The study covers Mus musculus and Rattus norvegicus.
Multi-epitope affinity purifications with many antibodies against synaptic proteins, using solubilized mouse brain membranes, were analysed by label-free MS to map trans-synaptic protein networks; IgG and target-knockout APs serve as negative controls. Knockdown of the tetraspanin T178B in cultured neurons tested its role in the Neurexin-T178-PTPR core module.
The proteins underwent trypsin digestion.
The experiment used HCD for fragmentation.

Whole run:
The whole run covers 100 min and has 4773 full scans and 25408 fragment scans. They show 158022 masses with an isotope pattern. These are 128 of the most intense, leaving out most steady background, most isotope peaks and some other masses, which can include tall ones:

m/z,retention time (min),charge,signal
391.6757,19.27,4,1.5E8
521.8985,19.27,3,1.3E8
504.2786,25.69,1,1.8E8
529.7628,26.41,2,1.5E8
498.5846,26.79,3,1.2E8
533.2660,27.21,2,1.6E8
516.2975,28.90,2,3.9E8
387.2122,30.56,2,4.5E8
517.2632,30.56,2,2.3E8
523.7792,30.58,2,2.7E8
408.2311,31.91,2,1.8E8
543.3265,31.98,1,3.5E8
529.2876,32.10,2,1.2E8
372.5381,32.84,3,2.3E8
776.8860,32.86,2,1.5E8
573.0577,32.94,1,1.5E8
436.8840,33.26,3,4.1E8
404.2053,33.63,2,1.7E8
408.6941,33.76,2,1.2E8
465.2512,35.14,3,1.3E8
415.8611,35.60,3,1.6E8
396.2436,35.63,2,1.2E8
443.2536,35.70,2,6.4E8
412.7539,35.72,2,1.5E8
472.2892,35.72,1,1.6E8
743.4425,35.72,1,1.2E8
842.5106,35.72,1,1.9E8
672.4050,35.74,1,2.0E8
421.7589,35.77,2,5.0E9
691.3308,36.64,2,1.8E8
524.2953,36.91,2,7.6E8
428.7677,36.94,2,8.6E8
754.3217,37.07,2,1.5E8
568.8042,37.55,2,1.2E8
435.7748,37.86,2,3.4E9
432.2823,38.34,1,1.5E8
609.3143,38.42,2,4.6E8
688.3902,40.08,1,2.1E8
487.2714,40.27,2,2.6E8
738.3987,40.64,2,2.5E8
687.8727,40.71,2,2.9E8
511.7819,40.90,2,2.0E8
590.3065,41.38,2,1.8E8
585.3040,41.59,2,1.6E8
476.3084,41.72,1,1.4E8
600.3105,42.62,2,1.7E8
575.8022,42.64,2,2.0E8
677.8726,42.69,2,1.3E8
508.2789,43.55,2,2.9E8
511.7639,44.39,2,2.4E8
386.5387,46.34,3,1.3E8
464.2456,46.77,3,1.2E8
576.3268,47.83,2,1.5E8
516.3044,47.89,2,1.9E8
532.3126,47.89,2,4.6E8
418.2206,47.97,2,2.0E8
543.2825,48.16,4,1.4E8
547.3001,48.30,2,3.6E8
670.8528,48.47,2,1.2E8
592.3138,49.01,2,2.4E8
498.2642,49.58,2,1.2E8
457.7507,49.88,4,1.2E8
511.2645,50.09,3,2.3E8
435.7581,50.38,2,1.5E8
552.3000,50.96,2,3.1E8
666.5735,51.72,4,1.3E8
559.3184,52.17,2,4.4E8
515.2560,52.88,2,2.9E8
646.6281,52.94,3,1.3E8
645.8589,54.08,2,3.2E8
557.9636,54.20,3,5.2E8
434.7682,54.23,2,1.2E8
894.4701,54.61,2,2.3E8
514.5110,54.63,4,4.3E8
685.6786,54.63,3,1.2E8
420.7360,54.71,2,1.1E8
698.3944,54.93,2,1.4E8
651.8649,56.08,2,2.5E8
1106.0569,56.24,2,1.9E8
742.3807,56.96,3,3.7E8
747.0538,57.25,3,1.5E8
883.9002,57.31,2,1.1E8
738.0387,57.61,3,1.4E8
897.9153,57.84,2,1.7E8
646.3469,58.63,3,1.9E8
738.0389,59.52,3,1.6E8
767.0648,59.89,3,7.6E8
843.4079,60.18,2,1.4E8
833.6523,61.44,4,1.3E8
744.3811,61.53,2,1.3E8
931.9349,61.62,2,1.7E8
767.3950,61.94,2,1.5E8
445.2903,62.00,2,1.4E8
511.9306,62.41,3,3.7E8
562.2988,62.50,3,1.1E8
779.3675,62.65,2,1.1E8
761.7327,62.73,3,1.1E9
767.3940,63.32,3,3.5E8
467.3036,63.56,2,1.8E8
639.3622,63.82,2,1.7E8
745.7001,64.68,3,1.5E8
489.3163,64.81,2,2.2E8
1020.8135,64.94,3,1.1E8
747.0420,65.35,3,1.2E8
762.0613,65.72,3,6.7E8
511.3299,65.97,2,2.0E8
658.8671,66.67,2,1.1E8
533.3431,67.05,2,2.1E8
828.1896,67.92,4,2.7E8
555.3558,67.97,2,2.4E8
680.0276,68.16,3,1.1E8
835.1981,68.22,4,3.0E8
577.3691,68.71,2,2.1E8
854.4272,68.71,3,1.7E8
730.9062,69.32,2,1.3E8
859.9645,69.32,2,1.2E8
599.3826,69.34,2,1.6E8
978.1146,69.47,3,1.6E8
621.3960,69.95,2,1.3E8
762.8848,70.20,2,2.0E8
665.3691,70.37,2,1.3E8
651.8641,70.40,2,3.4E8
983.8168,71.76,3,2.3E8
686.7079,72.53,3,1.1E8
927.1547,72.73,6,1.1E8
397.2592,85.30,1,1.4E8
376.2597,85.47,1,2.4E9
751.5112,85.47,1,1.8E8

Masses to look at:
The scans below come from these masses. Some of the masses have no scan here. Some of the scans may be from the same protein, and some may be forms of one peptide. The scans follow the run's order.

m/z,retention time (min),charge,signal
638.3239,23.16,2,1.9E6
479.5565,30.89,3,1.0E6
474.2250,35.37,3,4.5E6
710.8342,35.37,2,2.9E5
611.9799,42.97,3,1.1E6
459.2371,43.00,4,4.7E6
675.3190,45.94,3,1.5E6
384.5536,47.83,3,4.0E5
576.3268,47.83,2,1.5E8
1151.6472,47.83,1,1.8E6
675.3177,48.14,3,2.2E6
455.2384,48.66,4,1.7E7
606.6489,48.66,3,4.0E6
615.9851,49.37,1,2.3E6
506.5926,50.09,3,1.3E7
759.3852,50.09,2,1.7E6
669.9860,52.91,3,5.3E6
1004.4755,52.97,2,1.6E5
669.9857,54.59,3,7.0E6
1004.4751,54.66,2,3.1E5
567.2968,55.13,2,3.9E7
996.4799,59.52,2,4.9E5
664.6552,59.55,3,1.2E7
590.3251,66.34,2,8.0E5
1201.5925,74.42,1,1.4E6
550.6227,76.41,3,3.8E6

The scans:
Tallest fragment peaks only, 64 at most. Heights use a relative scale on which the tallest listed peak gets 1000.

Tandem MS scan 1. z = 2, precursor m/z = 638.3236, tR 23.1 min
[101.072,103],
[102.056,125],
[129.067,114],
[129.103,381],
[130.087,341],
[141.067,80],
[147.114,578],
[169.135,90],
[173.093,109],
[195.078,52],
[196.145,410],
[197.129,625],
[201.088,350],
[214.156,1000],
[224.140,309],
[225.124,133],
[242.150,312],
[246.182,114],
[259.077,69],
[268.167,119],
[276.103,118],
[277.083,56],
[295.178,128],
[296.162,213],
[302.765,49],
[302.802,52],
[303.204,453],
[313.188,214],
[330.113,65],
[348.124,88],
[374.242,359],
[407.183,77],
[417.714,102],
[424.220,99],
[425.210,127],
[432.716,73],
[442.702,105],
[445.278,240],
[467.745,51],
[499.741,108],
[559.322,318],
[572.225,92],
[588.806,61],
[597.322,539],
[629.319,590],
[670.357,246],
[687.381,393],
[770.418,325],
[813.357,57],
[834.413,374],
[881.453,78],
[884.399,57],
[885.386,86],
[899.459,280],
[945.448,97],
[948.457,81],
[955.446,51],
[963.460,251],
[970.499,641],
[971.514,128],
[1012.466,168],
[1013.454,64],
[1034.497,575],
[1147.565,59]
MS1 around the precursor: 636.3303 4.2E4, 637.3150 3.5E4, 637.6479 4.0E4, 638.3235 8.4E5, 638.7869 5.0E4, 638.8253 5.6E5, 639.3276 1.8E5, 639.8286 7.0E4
Peak annotations:
147.114 y1 +K
246.182 y2 +V
303.204 y3 +G
374.242 y4 +A
445.278 y5 +A
559.322 y6 +N
687.381 y7 +Q
834.413 y8 +M[+15.9949]
417.714 y8++
963.460 y9 +E
1034.497 y10 +A
242.150 b2 +QL
313.188 b3 +A
129.103 y1-H2O
130.087 y1-NH3
670.357 y7-NH3
770.418 y8-CH4SO
899.459 y9-CH4SO
945.448 y9-H2O
970.499 y10-CH4SO
224.140 b2-H2O
225.124 b2-NH3
295.178 b3-H2O
296.162 b3-NH3
424.220 b4-H2O
813.357 b7-H2O
884.399 b8-H2O
885.386 b8-NH3
101.072 a1
214.156 a2
629.319 p-H2O++
129.067 int AG
173.093 int AE-CO
201.088 int AE
276.103 int M[+15.9949]Q
330.113 int AEM[+15.9949]-H2O
348.124 int AEM[+15.9949]
102.056 Imm-E
ID: QLAEM[+15.9949]QNAAGVK (confidence 0.99)
Source protein: Neurexin-3 (Nrxn3, Q6P9K9, Mus musculus)

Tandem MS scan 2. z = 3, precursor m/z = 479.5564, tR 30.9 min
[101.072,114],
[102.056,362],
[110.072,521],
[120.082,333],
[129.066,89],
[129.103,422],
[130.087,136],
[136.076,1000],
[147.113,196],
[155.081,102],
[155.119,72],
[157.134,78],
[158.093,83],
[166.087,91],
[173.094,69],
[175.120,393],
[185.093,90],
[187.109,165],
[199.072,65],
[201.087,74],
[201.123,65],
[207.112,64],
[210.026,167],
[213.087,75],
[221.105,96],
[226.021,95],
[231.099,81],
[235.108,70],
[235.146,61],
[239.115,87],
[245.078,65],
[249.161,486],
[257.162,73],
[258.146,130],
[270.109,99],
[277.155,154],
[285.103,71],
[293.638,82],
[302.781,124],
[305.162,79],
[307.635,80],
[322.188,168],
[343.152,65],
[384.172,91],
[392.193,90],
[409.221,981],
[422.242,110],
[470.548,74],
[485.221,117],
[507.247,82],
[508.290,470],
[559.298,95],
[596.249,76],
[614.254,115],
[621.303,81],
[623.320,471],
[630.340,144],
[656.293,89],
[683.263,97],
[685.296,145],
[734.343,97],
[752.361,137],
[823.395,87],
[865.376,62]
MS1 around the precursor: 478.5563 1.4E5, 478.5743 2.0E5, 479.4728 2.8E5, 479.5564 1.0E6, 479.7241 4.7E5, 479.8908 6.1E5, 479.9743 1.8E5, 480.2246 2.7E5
Peak annotations:
175.120 y1 +R
322.188 y2 +F
409.221 y3 +S
508.290 y4 +V
623.320 y5 +D
752.361 y6 +E
823.395 y7 +A
384.172 b3 +VM[+15.9949]H
485.221 b4 +T
307.635 b5++ +E
685.296 b6 +A
343.152 b6++
158.093 y1-NH3
305.162 y2-NH3
392.193 y3-NH3
734.343 y6-H2O
596.249 b5-H2O
621.303 b6-CH4SO
865.376 b8-CH4SO
173.094 int EA-CO
187.109 int VS
201.087 int EA
207.112 int SF-CO
213.087 int TE-H2O
221.105 int HT-H2O
231.099 int TE
235.108 int SF
239.115 int HT
245.078 int ED
285.103 int M[+15.9949]H
102.056 Imm-E
110.072 Imm-H
120.082 Imm-F
ID: VM[+15.9949]HTEAEDVSFR (confidence 0.95)
Source protein: Neurexin-3 (Nrxn3, Q6P9K9, Mus musculus)

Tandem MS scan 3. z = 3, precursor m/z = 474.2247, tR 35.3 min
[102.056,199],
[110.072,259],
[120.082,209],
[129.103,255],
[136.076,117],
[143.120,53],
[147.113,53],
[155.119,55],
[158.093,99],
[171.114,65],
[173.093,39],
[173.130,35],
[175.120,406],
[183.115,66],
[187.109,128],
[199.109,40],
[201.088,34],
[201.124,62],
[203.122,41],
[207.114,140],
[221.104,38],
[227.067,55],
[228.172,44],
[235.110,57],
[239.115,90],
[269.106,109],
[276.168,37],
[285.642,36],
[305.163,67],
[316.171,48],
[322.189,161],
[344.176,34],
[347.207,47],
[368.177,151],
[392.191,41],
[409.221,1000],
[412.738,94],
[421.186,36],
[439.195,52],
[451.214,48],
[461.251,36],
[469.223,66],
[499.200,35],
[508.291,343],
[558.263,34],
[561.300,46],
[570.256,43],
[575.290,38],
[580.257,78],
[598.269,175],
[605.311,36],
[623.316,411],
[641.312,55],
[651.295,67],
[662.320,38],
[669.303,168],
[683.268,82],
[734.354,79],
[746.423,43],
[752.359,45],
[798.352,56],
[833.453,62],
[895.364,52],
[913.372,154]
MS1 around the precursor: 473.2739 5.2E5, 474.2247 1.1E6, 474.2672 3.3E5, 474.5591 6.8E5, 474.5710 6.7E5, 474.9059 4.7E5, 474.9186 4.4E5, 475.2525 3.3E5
Compared with scan 2, the neutral mass is about 16.00 Da lighter. The peaks in common include that scan's y1, y2, y3, y4, y5 and y6. Shifted by that mass: scan 2's b3 to 368.177, b4 to 469.223, b6 to 669.303.
Peak annotations:
175.120 y1 +R
322.189 y2 +F
409.221 y3 +S
508.291 y4 +V
623.316 y5 +D
752.359 y6 +E
368.177 b3 +VMH
469.223 b4 +T
598.269 b5 +E
669.303 b6 +A
798.352 b7 +E
913.372 b8 +D
158.093 y1-NH3
305.163 y2-NH3
392.191 y3-NH3
605.311 y5-H2O
734.354 y6-H2O
451.214 b4-H2O
580.257 b5-H2O
651.295 b6-H2O
895.364 b8-H2O
203.122 a2
641.312 a6
173.093 int EA-CO
187.109 int VS
201.088 int EA
207.114 int SF-CO
221.104 int HT-H2O
235.110 int SF
239.115 int HT
269.106 int MH
439.195 int HTEA
499.200 int MHTE
102.056 Imm-E
110.072 Imm-H
120.082 Imm-F
ID: VMHTEAEDVSFR (confidence 0.99)
Source protein: Neurexin-3 (Nrxn3, Q6P9K9, Mus musculus)

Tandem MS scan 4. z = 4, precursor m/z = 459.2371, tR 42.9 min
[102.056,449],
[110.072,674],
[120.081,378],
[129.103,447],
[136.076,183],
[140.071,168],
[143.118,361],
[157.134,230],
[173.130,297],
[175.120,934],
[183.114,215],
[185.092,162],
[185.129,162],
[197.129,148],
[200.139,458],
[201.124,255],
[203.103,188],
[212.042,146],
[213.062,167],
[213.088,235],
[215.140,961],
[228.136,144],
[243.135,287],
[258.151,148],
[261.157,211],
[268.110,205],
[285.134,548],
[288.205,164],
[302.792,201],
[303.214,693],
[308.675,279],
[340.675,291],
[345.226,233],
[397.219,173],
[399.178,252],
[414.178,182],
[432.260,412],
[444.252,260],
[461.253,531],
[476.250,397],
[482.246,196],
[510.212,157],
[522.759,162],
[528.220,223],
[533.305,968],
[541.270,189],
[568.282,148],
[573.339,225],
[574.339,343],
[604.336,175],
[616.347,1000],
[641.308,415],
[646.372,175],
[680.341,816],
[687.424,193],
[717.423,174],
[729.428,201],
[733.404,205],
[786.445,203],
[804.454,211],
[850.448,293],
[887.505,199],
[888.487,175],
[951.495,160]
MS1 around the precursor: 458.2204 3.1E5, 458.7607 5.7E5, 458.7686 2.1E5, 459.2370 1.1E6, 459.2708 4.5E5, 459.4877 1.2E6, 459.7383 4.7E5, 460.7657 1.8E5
Peak annotations:
175.120 y1 +R
303.214 y2 +K
432.260 y3 +E
533.305 y4 +T
680.341 y5 +M[+15.9949]
340.675 y5++
397.219 y6++ +I
850.448 y7 +G
951.495 y8 +T
476.250 y8++
482.246 y12+++
243.135 b2 +LE
641.308 b5 +FHN
258.151 y4-H2O++
616.347 y5-CH4SO
308.675 y5-CH4SO++
729.428 y6-CH4SO
786.445 y7-CH4SO
444.252 y8-CH4SO++
215.140 a2
200.139 int NI-CO
228.136 int NI
285.134 int FH
399.178 int FHN
414.178 int EFH
528.220 int EFHN
102.056 Imm-E
110.072 Imm-H
120.081 Imm-F
ID: LEFHNIETGIM[+15.9949]TEKR (confidence 0.99)
Source protein: Neurexin-3 (Nrxn3, Q6P9K9, Mus musculus)

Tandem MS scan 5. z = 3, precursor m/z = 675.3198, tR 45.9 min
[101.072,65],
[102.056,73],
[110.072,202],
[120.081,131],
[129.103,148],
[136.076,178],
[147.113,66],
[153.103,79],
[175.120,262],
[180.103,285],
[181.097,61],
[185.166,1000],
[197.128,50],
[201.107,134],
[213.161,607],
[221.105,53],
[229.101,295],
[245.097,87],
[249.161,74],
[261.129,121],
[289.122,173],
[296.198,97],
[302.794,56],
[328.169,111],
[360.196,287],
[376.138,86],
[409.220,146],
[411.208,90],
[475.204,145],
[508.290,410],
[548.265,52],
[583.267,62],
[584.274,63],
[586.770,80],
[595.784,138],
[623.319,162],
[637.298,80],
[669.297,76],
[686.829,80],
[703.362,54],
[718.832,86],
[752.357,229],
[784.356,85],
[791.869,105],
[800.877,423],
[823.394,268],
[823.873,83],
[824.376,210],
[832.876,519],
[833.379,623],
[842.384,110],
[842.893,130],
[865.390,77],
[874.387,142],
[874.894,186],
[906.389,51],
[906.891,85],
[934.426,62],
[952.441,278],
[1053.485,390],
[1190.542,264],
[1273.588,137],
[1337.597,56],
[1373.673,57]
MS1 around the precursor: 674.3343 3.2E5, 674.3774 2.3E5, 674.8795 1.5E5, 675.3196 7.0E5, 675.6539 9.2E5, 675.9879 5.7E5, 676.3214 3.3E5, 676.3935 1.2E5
Against scan 2, the neutral mass is about 587.29 Da heavier. Recurring here: scan 2's y1, y3, y4, y5, y6 and y7.
Peak annotations:
175.120 y1 +R
409.220 y3 +SF
508.290 y4 +V
623.319 y5 +D
752.357 y6 +E
823.394 y7 +A
952.441 y8 +E
1053.485 y9 +T
1190.542 y10 +H
595.784 y10++
1337.597 y11 +M[+15.9949]
669.297 y11++
718.832 y12++ +V
784.356 y13++ +M
832.876 y14++ +P
906.389 y15++ +M[+15.9949]
213.161 b2 +VI
360.196 b3 +M[+15.9949]
934.426 y8-H2O
586.770 y10-H2O++
1273.588 y11-CH4SO
637.298 y11-CH4SO++
686.829 y12-CH4SO++
800.877 y14-CH4SO++
823.873 y14-H2O++
824.376 y14-NH3++
296.198 b3-CH4SO
185.166 a2
201.107 int PM-CO
229.101 int PM
245.097 int M[+15.9949]P
261.129 int IM[+15.9949]
328.169 int PMV
376.138 int M[+15.9949]PM
475.204 int M[+15.9949]PMV
102.056 Imm-E
110.072 Imm-H
120.081 Imm-F
833.379 y14++ M+1
906.891 y15++ M+1
ID: VIM[+15.9949]PMVM[+15.9949]HTEAEDVSFR (confidence 0.99)
Source protein: Neurexin-3 (Nrxn3, Q6P9K9, Mus musculus)

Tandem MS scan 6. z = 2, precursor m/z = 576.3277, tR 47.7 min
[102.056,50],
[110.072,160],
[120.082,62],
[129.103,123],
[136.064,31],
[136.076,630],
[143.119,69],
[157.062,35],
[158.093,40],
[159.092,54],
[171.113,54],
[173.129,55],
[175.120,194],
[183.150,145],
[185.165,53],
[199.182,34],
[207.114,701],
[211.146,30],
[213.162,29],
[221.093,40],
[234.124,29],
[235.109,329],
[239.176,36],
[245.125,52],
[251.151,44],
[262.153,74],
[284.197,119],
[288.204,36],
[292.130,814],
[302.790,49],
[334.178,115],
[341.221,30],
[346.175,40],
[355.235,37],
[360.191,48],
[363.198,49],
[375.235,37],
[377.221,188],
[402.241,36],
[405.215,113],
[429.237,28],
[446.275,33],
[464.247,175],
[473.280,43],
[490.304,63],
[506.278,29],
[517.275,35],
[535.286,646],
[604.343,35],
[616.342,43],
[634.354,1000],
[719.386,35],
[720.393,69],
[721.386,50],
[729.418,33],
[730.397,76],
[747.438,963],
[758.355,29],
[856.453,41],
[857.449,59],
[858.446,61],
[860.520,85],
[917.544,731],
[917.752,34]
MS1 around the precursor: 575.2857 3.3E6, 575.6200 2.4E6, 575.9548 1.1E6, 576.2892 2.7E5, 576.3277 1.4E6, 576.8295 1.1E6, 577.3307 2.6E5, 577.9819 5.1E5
Peak annotations:
175.120 y1 +R
262.153 y2 +S
363.198 y3 +T
464.247 y4 +T
535.286 y5 +A
634.354 y6 +V
747.438 y7 +L
860.520 y8 +L
917.544 y9 +G
235.109 b2 +AY
292.130 b3 +G
405.215 b4 +L
158.093 y1-NH3
245.125 y2-NH3
346.175 y3-NH3
517.275 y5-H2O
616.342 y6-H2O
207.114 a2
377.221 a4
143.119 int GL-CO
171.113 int GL
185.165 int LV-CO
213.162 int LV
221.093 int YG
284.197 int GLL
334.178 int YGL
136.076 Imm-Y
ID: AYGLLVATTSR (confidence 0.99)
Source protein: Neurexin-3 (Nrxn3, Q6P9K9, Mus musculus)

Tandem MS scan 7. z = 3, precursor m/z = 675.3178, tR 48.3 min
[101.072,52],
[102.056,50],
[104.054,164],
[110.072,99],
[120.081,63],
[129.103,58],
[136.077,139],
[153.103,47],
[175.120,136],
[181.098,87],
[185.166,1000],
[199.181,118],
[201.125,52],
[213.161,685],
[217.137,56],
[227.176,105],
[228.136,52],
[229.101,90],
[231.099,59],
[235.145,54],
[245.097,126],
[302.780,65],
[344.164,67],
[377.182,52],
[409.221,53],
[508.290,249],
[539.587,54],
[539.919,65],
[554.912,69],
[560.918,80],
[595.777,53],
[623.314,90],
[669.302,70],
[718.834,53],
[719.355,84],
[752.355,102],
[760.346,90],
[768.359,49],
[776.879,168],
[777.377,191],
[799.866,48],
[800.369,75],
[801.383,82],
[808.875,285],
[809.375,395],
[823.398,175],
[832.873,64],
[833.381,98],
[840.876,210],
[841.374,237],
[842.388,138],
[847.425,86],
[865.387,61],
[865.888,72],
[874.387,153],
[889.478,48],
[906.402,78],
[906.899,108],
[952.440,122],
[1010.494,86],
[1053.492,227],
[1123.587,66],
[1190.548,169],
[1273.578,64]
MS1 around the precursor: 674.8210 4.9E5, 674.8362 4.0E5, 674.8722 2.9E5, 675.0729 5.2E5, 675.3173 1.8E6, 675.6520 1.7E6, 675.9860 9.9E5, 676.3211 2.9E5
The same precursor as scan 5, but 2 min later. A modification may sit on another residue here, which would move the fragments between the two sites. The peaks in common include that scan's y7, y8, y9, y10, y10++, y11++, y12++ and y15++.
Peak annotations:
175.120 y1 +R
409.221 y3 +SF
508.290 y4 +V
623.314 y5 +D
752.355 y6 +E
823.398 y7 +A
952.440 y8 +E
1053.492 y9 +T
1190.548 y10 +H
595.777 y10++
669.302 y11++ +M[+15.9949]
718.834 y12++ +V
840.876 y14++ +PM[+15.9949]
560.918 y14+++
906.402 y15++ +M
213.161 b2 +VI
808.875 y14-CH4SO++
185.166 a2
229.101 int MP
231.099 int TE
245.097 int PM[+15.9949]
344.164 int PM[+15.9949]V
102.056 Imm-E
104.054 Imm-M
110.072 Imm-H
120.081 Imm-F
809.375 y14-CH4SO++ M+1
841.374 y14++ M+1
906.899 y15++ M+1
ID: VIMPM[+15.9949]VM[+15.9949]HTEAEDVSFR (confidence 0.90) / VIM[+15.9949]PMVM[+15.9949]HTEAEDVSFR (confidence 0.10)
The site of the modification is ambiguous.
Source protein: Neurexin-3 (Nrxn3, Q6P9K9, Mus musculus)

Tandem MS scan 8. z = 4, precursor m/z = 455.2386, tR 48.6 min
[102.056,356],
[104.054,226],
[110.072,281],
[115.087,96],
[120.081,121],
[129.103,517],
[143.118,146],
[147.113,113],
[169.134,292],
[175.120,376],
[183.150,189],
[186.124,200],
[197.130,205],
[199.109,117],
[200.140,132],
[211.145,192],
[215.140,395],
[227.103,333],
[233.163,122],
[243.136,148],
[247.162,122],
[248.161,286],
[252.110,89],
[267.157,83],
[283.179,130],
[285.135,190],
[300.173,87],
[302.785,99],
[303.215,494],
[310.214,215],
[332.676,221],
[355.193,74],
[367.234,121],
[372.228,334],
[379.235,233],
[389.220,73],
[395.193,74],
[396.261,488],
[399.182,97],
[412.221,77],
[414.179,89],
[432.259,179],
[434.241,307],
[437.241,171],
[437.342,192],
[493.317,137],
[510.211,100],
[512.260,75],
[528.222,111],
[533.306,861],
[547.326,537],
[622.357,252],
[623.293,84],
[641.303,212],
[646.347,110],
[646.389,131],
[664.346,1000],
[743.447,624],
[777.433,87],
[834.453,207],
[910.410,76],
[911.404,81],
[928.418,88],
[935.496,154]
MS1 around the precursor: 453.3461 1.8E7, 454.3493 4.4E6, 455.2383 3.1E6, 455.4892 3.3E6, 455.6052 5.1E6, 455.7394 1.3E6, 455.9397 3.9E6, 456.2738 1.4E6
Compared with scan 4, this peptide measures about 15.99 Da lighter. Shared peaks include scan 4's b2, b5, y1, y2, y3 and y4. Moved by the same mass, divided by the ion's charge: that scan's y5 to 664.346, y5++ to 332.676, y6++ to 389.220, y7 to 834.453, y8 to 935.496.
Peak annotations:
175.120 y1 +R
303.215 y2 +K
432.259 y3 +E
533.306 y4 +T
267.157 y4++
664.346 y5 +M
332.676 y5++
777.433 y6 +I
389.220 y6++
834.453 y7 +G
935.496 y8 +T
646.347 y11++ +NIE
243.136 b2 +LE
641.303 b5 +FHN
623.293 b5-H2O
215.140 a2
399.182 int FHN
414.179 int EFH
512.260 int FHNI
528.222 int EFHN
102.056 Imm-E
104.054 Imm-M
110.072 Imm-H
120.081 Imm-F
ID: LEFHNIETGIMTEKR (confidence 0.99)
Source protein: Neurexin-3 (Nrxn3, Q6P9K9, Mus musculus)
Probably mixed in: GKPLPEPVLWTK (3+, m/z 455.60): y1 147.113, b2 186.124, y2 248.161, b3 283.179, b4 396.261, y3 434.241, b5 493.317, y4 547.326, b6 622.357, y6 743.447

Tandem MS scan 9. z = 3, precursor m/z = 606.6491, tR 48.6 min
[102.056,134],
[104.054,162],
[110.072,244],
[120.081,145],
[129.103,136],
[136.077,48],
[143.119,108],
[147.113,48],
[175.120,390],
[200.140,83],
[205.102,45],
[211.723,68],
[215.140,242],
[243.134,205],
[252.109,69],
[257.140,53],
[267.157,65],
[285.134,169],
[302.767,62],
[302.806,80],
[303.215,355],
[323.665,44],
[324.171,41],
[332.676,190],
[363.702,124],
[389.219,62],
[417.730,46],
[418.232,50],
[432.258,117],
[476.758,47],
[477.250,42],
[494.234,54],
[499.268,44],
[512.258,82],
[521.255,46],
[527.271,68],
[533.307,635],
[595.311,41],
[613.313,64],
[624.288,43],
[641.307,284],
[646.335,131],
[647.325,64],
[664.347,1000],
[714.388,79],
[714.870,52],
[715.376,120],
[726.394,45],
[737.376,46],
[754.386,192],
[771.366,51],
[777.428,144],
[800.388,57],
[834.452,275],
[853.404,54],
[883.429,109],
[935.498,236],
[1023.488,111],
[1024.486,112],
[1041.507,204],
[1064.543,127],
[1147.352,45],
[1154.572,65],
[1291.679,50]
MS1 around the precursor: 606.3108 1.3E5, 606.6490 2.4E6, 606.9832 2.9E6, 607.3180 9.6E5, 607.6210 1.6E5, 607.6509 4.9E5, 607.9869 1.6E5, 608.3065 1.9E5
Same neutral mass as scan 8, in a different charge state and at about the same time. Recurring here: that scan's y4++, y5, y5++, y6, y6++, y7, y8 and y11++.
Peak annotations:
175.120 y1 +R
303.215 y2 +K
432.258 y3 +E
533.307 y4 +T
267.157 y4++
664.347 y5 +M
332.676 y5++
777.428 y6 +I
389.219 y6++
834.452 y7 +G
417.730 y7++
935.498 y8 +T
1064.543 y9 +E
1291.679 y11 +NI
646.335 y11++
714.870 y12++ +H
243.134 b2 +LE
527.271 b4 +FH
641.307 b5 +N
754.386 b6 +I
883.429 b7 +E
1041.507 b9 +TG
521.255 b9++
1154.572 b10 +I
647.325 y5-NH3
323.665 y5-H2O++
624.288 b5-NH3
737.376 b6-NH3
1023.488 b9-H2O
1024.486 b9-NH3
512.258 b9-H2O++
215.140 a2
499.268 a4
613.313 a5
726.394 a6
252.109 int HN
257.140 int FH-CO
285.134 int FH
494.234 int HNIE
102.056 Imm-E
104.054 Imm-M
110.072 Imm-H
120.081 Imm-F
ID: LEFHNIETGIMTEKR (confidence 0.99)
Source protein: Neurexin-3 (Nrxn3, Q6P9K9, Mus musculus)

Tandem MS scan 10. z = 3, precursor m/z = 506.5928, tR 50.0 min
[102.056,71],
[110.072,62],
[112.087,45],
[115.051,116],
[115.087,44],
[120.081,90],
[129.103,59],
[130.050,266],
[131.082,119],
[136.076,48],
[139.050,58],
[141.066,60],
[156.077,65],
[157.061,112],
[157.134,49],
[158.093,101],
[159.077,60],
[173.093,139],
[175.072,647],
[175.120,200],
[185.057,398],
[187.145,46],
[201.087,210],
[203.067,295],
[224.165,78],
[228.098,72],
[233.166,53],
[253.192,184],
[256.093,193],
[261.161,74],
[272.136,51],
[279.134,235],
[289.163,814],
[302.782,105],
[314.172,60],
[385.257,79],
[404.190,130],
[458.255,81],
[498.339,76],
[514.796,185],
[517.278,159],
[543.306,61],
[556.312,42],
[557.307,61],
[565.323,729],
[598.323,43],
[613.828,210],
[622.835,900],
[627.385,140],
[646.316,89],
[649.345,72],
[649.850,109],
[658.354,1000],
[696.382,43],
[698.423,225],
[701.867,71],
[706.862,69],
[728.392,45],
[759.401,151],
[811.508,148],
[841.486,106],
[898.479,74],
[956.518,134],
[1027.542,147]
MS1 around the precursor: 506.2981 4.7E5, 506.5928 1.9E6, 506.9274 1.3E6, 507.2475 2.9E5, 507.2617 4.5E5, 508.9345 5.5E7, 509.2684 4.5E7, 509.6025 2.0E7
Peak annotations:
175.120 y1 +R
289.163 y3 +GG
404.190 y4 +D
517.278 y5 +L
646.316 y6 +E
759.401 y7 +L
458.255 y8++ +R
514.796 y9++ +L
565.323 y10++ +T
622.835 y11++ +D
658.354 y12++ +A
701.867 y13++ +S
203.067 b2 +DS
158.093 y1-NH3
272.136 y3-NH3
898.479 y8-NH3
556.312 y10-H2O++
613.828 y11-H2O++
649.345 y12-H2O++
185.057 b2-H2O
256.093 b3-H2O
175.072 a2
115.051 int GG
131.082 int SA-CO
141.066 int SA-H2O
159.077 int SA
102.056 Imm-E
112.087 Imm-R-NH3
649.850 y12-H2O++ M+1
ID: DSADTLRLELDGGR (confidence 0.99)
Source protein: Neurexin-3 (Nrxn3, Q6P9K9, Mus musculus)
Probably mixed in: AELAELPLR (2+, m/z 506.30): b2 201.087, b3 314.172, y3 385.257, y4 498.339, y5 627.385, y6 698.423, y7 811.508

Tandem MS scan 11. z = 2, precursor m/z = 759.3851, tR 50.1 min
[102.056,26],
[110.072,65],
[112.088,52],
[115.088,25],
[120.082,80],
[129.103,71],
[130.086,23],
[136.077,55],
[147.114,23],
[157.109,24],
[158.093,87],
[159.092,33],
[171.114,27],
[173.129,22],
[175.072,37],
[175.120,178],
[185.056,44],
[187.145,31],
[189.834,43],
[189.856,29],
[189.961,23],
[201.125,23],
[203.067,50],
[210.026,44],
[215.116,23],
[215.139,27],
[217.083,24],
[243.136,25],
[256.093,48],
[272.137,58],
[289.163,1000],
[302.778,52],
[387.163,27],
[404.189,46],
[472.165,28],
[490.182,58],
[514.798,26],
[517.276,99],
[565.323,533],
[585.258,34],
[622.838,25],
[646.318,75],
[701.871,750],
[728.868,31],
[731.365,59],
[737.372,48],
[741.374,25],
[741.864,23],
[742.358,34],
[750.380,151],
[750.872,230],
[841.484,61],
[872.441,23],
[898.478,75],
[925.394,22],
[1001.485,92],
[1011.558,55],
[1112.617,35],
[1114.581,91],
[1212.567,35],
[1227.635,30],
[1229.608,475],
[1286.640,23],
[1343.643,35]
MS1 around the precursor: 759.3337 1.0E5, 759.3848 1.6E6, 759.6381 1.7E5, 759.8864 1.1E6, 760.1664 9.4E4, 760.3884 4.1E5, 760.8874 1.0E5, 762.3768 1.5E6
The same neutral mass as scan 10, at another charge and at about the same time. The peaks in common include scan 10's y3, y4, y5, y6, y9++, y10++, y11++ and y13++.
Peak annotations:
175.120 y1 +R
289.163 y3 +GG
404.189 y4 +D
517.276 y5 +L
646.318 y6 +E
514.798 y9++ +LRL
565.323 y10++ +T
622.838 y11++ +D
701.871 y13++ +SA
203.067 b2 +DS
490.182 b5 +ADT
872.441 b8 +LRL
1001.485 b9 +E
1114.581 b10 +L
1229.608 b11 +D
1286.640 b12 +G
1343.643 b13 +G
157.109 y1-H2O
158.093 y1-NH3
215.116 y2-NH3
272.137 y3-NH3
387.163 y4-NH3
898.478 y8-NH3
1011.558 y9-NH3
1112.617 y10-NH3
1227.635 y11-NH3
185.056 b2-H2O
256.093 b3-H2O
472.165 b5-H2O
585.258 b6-H2O
1212.567 b11-NH3
175.072 a2
750.380 p-H2O++
750.872 p-NH3++
187.145 int TL-CO
215.139 int TL
217.083 int DT
243.136 int LE
102.056 Imm-E
112.088 Imm-R-NH3
ID: DSADTLRLELDGGR (confidence 0.99)
Source protein: Neurexin-3 (Nrxn3, Q6P9K9, Mus musculus)

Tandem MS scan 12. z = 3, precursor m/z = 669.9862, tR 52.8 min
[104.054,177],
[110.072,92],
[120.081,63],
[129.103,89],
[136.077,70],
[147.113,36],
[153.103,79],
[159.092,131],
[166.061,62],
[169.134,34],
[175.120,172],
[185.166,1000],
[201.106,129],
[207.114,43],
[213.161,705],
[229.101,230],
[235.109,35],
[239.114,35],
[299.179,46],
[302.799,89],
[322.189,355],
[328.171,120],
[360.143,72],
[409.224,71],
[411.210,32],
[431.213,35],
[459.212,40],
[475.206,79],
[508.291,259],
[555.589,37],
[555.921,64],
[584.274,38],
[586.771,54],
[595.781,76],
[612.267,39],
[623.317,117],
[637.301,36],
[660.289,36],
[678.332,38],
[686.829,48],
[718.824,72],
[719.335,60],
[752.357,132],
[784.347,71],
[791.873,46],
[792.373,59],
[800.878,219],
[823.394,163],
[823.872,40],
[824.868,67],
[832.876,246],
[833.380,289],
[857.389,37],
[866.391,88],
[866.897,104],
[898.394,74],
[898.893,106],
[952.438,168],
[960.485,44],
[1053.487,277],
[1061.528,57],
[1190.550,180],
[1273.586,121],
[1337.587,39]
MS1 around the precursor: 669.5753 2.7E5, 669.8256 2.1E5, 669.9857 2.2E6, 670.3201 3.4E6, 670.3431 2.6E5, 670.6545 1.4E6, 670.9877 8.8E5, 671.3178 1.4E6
Against scan 7, this peptide measures about 15.99 Da lighter. The peaks in common include that scan's y5, y6, y7, y8, y9, y10, y10++ and y12++. Moved by the same mass, divided by the ion's charge: that scan's y14++ to 832.876, y14+++ to 555.589, y15++ to 898.394.
Peak annotations:
175.120 y1 +R
322.189 y2 +F
409.224 y3 +S
508.291 y4 +V
623.317 y5 +D
752.357 y6 +E
823.394 y7 +A
952.438 y8 +E
1053.487 y9 +T
1190.550 y10 +H
595.781 y10++
1337.587 y11 +M[+15.9949]
718.824 y12++ +V
784.347 y13++ +M
832.876 y14++ +P
555.589 y14+++
898.394 y15++ +M
213.161 b2 +VI
586.771 y10-H2O++
1273.586 y11-CH4SO
660.289 y11-H2O++
686.829 y12-CH4SO++
800.878 y14-CH4SO++
823.872 y14-H2O++
584.274 b10-H2O++
185.166 a2
201.106 int MP-CO
207.114 int SF-CO
229.101 int MP
235.109 int SF
239.114 int HT
328.171 int PMV
360.143 int MPM
459.212 int MPMV
475.206 int PMVM[+15.9949]
612.267 int PMVM[+15.9949]H
104.054 Imm-M
110.072 Imm-H
120.081 Imm-F
555.921 y14+++ M+1
833.380 y14++ M+1
898.893 y15++ M+1
ID: VIMPMVM[+15.9949]HTEAEDVSFR (confidence 0.95)
Source protein: Neurexin-3 (Nrxn3, Q6P9K9, Mus musculus)

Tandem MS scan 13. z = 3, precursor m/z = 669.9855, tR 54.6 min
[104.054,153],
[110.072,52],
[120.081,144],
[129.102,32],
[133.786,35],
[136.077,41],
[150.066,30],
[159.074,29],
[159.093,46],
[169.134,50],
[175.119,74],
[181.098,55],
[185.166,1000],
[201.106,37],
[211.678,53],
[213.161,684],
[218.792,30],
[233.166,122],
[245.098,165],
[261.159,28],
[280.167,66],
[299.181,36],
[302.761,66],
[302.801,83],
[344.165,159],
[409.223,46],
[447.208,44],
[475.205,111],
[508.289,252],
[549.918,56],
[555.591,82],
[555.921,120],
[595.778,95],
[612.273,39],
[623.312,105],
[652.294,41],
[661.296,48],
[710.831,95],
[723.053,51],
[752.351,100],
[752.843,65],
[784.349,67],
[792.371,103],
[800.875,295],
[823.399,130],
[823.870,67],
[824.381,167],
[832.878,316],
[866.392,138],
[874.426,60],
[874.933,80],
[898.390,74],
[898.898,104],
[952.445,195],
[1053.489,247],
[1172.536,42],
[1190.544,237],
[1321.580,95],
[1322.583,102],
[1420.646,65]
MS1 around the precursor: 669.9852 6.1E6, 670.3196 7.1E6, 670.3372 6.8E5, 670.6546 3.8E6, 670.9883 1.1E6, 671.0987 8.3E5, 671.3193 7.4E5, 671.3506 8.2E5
Same precursor as scan 12, but 2 min later. A modification may sit on another residue here, which would move the fragments between the two sites. The peaks in common include scan 12's y7, y8, y9, y10, y10++, y13++, y14++ and y15++.
Peak annotations:
175.119 y1 +R
409.223 y3 +SF
508.289 y4 +V
623.312 y5 +D
752.351 y6 +E
823.399 y7 +A
952.445 y8 +E
1053.489 y9 +T
1190.544 y10 +H
595.778 y10++
1321.580 y11 +M
661.296 y11++
1420.646 y12 +V
710.831 y12++
784.349 y13++ +M[+15.9949]
832.878 y14++ +P
898.390 y15++ +M
213.161 b2 +VI
1172.536 y10-H2O
652.294 y11-H2O++
800.875 y14-CH4SO++
823.870 y14-H2O++
866.392 y15-CH4SO++
185.166 a2
245.098 int PM[+15.9949]
344.165 int PM[+15.9949]V
475.205 int MPM[+15.9949]V
104.054 Imm-M
110.072 Imm-H
120.081 Imm-F
898.898 y15++ M+1
1322.583 y11 M+1
ID: VIMPM[+15.9949]VMHTEAEDVSFR (confidence 0.99)
Source protein: Neurexin-3 (Nrxn3, Q6P9K9, Mus musculus)

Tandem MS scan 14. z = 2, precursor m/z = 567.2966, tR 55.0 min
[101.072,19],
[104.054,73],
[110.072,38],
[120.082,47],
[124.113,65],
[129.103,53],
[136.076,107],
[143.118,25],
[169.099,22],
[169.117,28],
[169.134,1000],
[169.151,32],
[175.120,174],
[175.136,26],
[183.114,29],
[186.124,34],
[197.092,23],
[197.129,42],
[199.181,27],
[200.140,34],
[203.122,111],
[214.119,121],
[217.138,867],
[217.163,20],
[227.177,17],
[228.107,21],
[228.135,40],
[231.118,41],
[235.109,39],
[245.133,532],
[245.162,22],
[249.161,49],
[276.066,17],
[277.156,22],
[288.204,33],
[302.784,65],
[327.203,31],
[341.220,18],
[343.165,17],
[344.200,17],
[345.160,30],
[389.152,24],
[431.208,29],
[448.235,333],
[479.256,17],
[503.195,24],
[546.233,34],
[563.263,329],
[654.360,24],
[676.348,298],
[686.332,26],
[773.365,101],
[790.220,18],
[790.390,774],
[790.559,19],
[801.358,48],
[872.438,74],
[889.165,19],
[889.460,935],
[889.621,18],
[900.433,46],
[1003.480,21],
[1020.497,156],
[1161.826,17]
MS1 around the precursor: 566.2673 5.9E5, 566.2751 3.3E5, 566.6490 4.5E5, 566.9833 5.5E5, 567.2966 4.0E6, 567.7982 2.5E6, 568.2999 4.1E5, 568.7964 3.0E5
Peak annotations:
175.120 y1 +R
288.204 y2 +I
448.235 y3 +C[+57.0215]
563.263 y4 +D
676.348 y5 +L
790.390 y6 +N
889.460 y7 +V
1020.497 y8 +M
245.133 b2 +LM
344.200 b3 +V
431.208 y3-NH3
546.233 y4-NH3
773.365 y6-NH3
872.438 y7-NH3
1003.480 y8-NH3
217.138 a2
186.124 int VN-CO
200.140 int NL-CO
203.122 int MV-CO
214.119 int VN
228.135 int NL
231.118 int MV
276.066 int DC[+57.0215]
327.203 int VNL
343.165 int NLD
345.160 int MVN
389.152 int LDC[+57.0215]
503.195 int NLDC[+57.0215]
104.054 Imm-M
ID: LMVNLDC[+57.0215]IR (confidence 0.99)
Source protein: Neurexin-3 (Nrxn3, Q6P9K9, Mus musculus)

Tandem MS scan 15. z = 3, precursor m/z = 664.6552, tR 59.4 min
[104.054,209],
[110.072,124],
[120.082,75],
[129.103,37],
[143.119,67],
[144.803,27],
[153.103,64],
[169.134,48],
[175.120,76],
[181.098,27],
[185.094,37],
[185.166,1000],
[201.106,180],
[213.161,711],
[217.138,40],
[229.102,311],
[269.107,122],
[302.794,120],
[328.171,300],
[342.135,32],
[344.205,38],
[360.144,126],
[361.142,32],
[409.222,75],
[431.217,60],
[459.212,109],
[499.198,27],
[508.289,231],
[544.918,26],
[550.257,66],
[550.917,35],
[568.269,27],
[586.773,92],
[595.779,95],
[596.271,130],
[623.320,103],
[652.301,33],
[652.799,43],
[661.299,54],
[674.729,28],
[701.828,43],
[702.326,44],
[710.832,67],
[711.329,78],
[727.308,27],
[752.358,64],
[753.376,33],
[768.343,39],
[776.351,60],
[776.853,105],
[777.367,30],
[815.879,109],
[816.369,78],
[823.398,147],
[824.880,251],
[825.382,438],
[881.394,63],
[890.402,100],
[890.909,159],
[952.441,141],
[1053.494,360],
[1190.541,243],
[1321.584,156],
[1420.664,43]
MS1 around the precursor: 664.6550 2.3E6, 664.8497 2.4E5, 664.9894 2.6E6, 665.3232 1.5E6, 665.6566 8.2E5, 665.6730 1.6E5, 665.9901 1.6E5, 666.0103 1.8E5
Relative to scan 13, the neutral mass is about 15.99 Da lighter. Recurring here: that scan's y8, y9, y10, y10++, y11, y11++, y12 and y12++. Shifted by that mass, divided by the ion's charge: that scan's y13++ to 776.351, y14++ to 824.880, y15++ to 890.402.
Peak annotations:
175.120 y1 +R
409.222 y3 +SF
508.289 y4 +V
623.320 y5 +D
752.358 y6 +E
823.398 y7 +A
952.441 y8 +E
1053.494 y9 +T
1190.541 y10 +H
595.779 y10++
1321.584 y11 +M
661.299 y11++
1420.664 y12 +V
710.832 y12++
776.351 y13++ +M
824.880 y14++ +P
550.257 y14+++
890.402 y15++ +M
213.161 b2 +VI
344.205 b3 +M
586.773 y10-H2O++
652.301 y11-H2O++
701.828 y12-H2O++
702.326 y12-NH3++
815.879 y14-H2O++
816.369 y14-NH3++
881.394 y15-H2O++
185.166 a2
201.106 int MP-CO
229.102 int MP
269.107 int MH
328.171 int PMV
360.144 int MPM
459.212 int MPMV
499.198 int MHTE
596.271 int PMVMH
104.054 Imm-M
110.072 Imm-H
120.082 Imm-F
652.799 y11-H2O++ M+1
711.329 y12++ M+1
776.853 y13++ M+1
825.382 y14++ M+1
890.909 y15++ M+1
ID: VIMPMVMHTEAEDVSFR (confidence 0.99)
Source protein: Neurexin-3 (Nrxn3, Q6P9K9, Mus musculus)

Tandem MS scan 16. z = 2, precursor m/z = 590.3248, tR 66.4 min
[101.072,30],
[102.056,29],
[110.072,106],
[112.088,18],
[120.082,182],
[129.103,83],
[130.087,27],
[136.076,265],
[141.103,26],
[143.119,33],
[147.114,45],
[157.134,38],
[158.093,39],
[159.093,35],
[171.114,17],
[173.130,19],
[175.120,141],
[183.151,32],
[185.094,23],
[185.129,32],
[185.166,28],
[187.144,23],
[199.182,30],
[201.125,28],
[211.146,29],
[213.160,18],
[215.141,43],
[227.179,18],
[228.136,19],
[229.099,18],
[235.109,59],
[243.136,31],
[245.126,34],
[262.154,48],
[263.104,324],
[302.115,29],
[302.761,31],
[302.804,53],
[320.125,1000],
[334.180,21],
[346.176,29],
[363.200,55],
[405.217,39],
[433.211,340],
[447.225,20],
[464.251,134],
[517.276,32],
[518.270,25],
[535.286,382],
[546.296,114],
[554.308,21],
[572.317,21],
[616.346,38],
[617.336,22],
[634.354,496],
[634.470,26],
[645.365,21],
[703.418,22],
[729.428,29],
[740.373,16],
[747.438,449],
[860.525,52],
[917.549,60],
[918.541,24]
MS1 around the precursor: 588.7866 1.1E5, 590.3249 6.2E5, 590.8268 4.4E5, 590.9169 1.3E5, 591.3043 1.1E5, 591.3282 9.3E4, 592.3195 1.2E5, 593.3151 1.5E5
Relative to scan 6, the neutral mass is about 27.99 Da heavier. Recurring here: that scan's y2, y3, y4, y5, y6, y7, y8 and y9. Moved by the same mass: scan 6's b2 to 263.104, b3 to 320.125, b4 to 433.211.
Peak annotations:
175.120 y1 +R
262.154 y2 +S
363.200 y3 +T
464.251 y4 +T
535.286 y5 +A
634.354 y6 +V
747.438 y7 +L
860.525 y8 +L
917.549 y9 +G
263.104 b2 +[+27.9949]-AY
320.125 b3 +G
433.211 b4 +L
546.296 b5 +L
645.365 b6 +V
158.093 y1-NH3
245.126 y2-NH3
346.176 y3-NH3
447.225 y4-NH3
517.276 y5-H2O
616.346 y6-H2O
617.336 y6-NH3
729.428 y7-H2O
302.115 b3-H2O
235.109 a2
405.217 a4
143.119 int GL-CO
171.114 int GL
185.166 int LV-CO
199.182 int LL-CO
213.160 int LV
227.179 int LL
334.180 int YGL
112.088 Imm-R-NH3
136.076 Imm-Y
ID: [+27.9949]-AYGLLVATTSR (confidence 0.90)
Source protein: Neurexin-3 (Nrxn3, Q6P9K9, Mus musculus)

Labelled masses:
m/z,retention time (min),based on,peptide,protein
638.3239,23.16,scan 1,QLAEM[+15.9949]QNAAGVK,Nrxn3
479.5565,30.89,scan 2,VM[+15.9949]HTEAEDVSFR,Nrxn3
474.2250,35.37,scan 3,VMHTEAEDVSFR,Nrxn3
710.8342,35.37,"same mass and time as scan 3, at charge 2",VMHTEAEDVSFR,Nrxn3
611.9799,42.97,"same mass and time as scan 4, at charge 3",LEFHNIETGIM[+15.9949]TEKR,Nrxn3
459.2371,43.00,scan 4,LEFHNIETGIM[+15.9949]TEKR,Nrxn3
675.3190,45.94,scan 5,VIM[+15.9949]PMVM[+15.9949]HTEAEDVSFR,Nrxn3
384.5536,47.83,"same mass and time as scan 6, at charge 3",AYGLLVATTSR,Nrxn3
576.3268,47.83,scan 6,AYGLLVATTSR,Nrxn3
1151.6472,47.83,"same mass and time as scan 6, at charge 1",AYGLLVATTSR,Nrxn3
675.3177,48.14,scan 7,VIMPM[+15.9949]VM[+15.9949]HTEAEDVSFR (site uncertain),Nrxn3
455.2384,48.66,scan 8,LEFHNIETGIMTEKR,Nrxn3
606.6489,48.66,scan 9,LEFHNIETGIMTEKR,Nrxn3
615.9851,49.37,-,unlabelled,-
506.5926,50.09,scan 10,DSADTLRLELDGGR,Nrxn3
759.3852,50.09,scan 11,DSADTLRLELDGGR,Nrxn3
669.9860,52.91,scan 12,VIMPMVM[+15.9949]HTEAEDVSFR,Nrxn3
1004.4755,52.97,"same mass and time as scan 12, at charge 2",VIMPMVM[+15.9949]HTEAEDVSFR,Nrxn3
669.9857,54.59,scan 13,VIMPM[+15.9949]VMHTEAEDVSFR,Nrxn3
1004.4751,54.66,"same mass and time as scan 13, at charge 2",VIMPM[+15.9949]VMHTEAEDVSFR,Nrxn3
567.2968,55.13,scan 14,LMVNLDC[+57.0215]IR,Nrxn3
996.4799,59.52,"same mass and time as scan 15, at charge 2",VIMPMVMHTEAEDVSFR,Nrxn3
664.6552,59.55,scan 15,VIMPMVMHTEAEDVSFR,Nrxn3
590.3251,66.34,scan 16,[+27.9949]-AYGLLVATTSR,Nrxn3
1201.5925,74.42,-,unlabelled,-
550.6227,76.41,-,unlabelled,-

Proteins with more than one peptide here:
- Scans 1, 2, 3, 4, 5, 6, 7, 8, 9, 10, 11, 12, 13, 14, 15 and 16: 7 peptides of Neurexin-3 (Nrxn3, Q6P9K9, Mus musculus). These scans cover residues 625-636, 696-712, 718-742, 745-753 and 808-822 of its 1571 residues.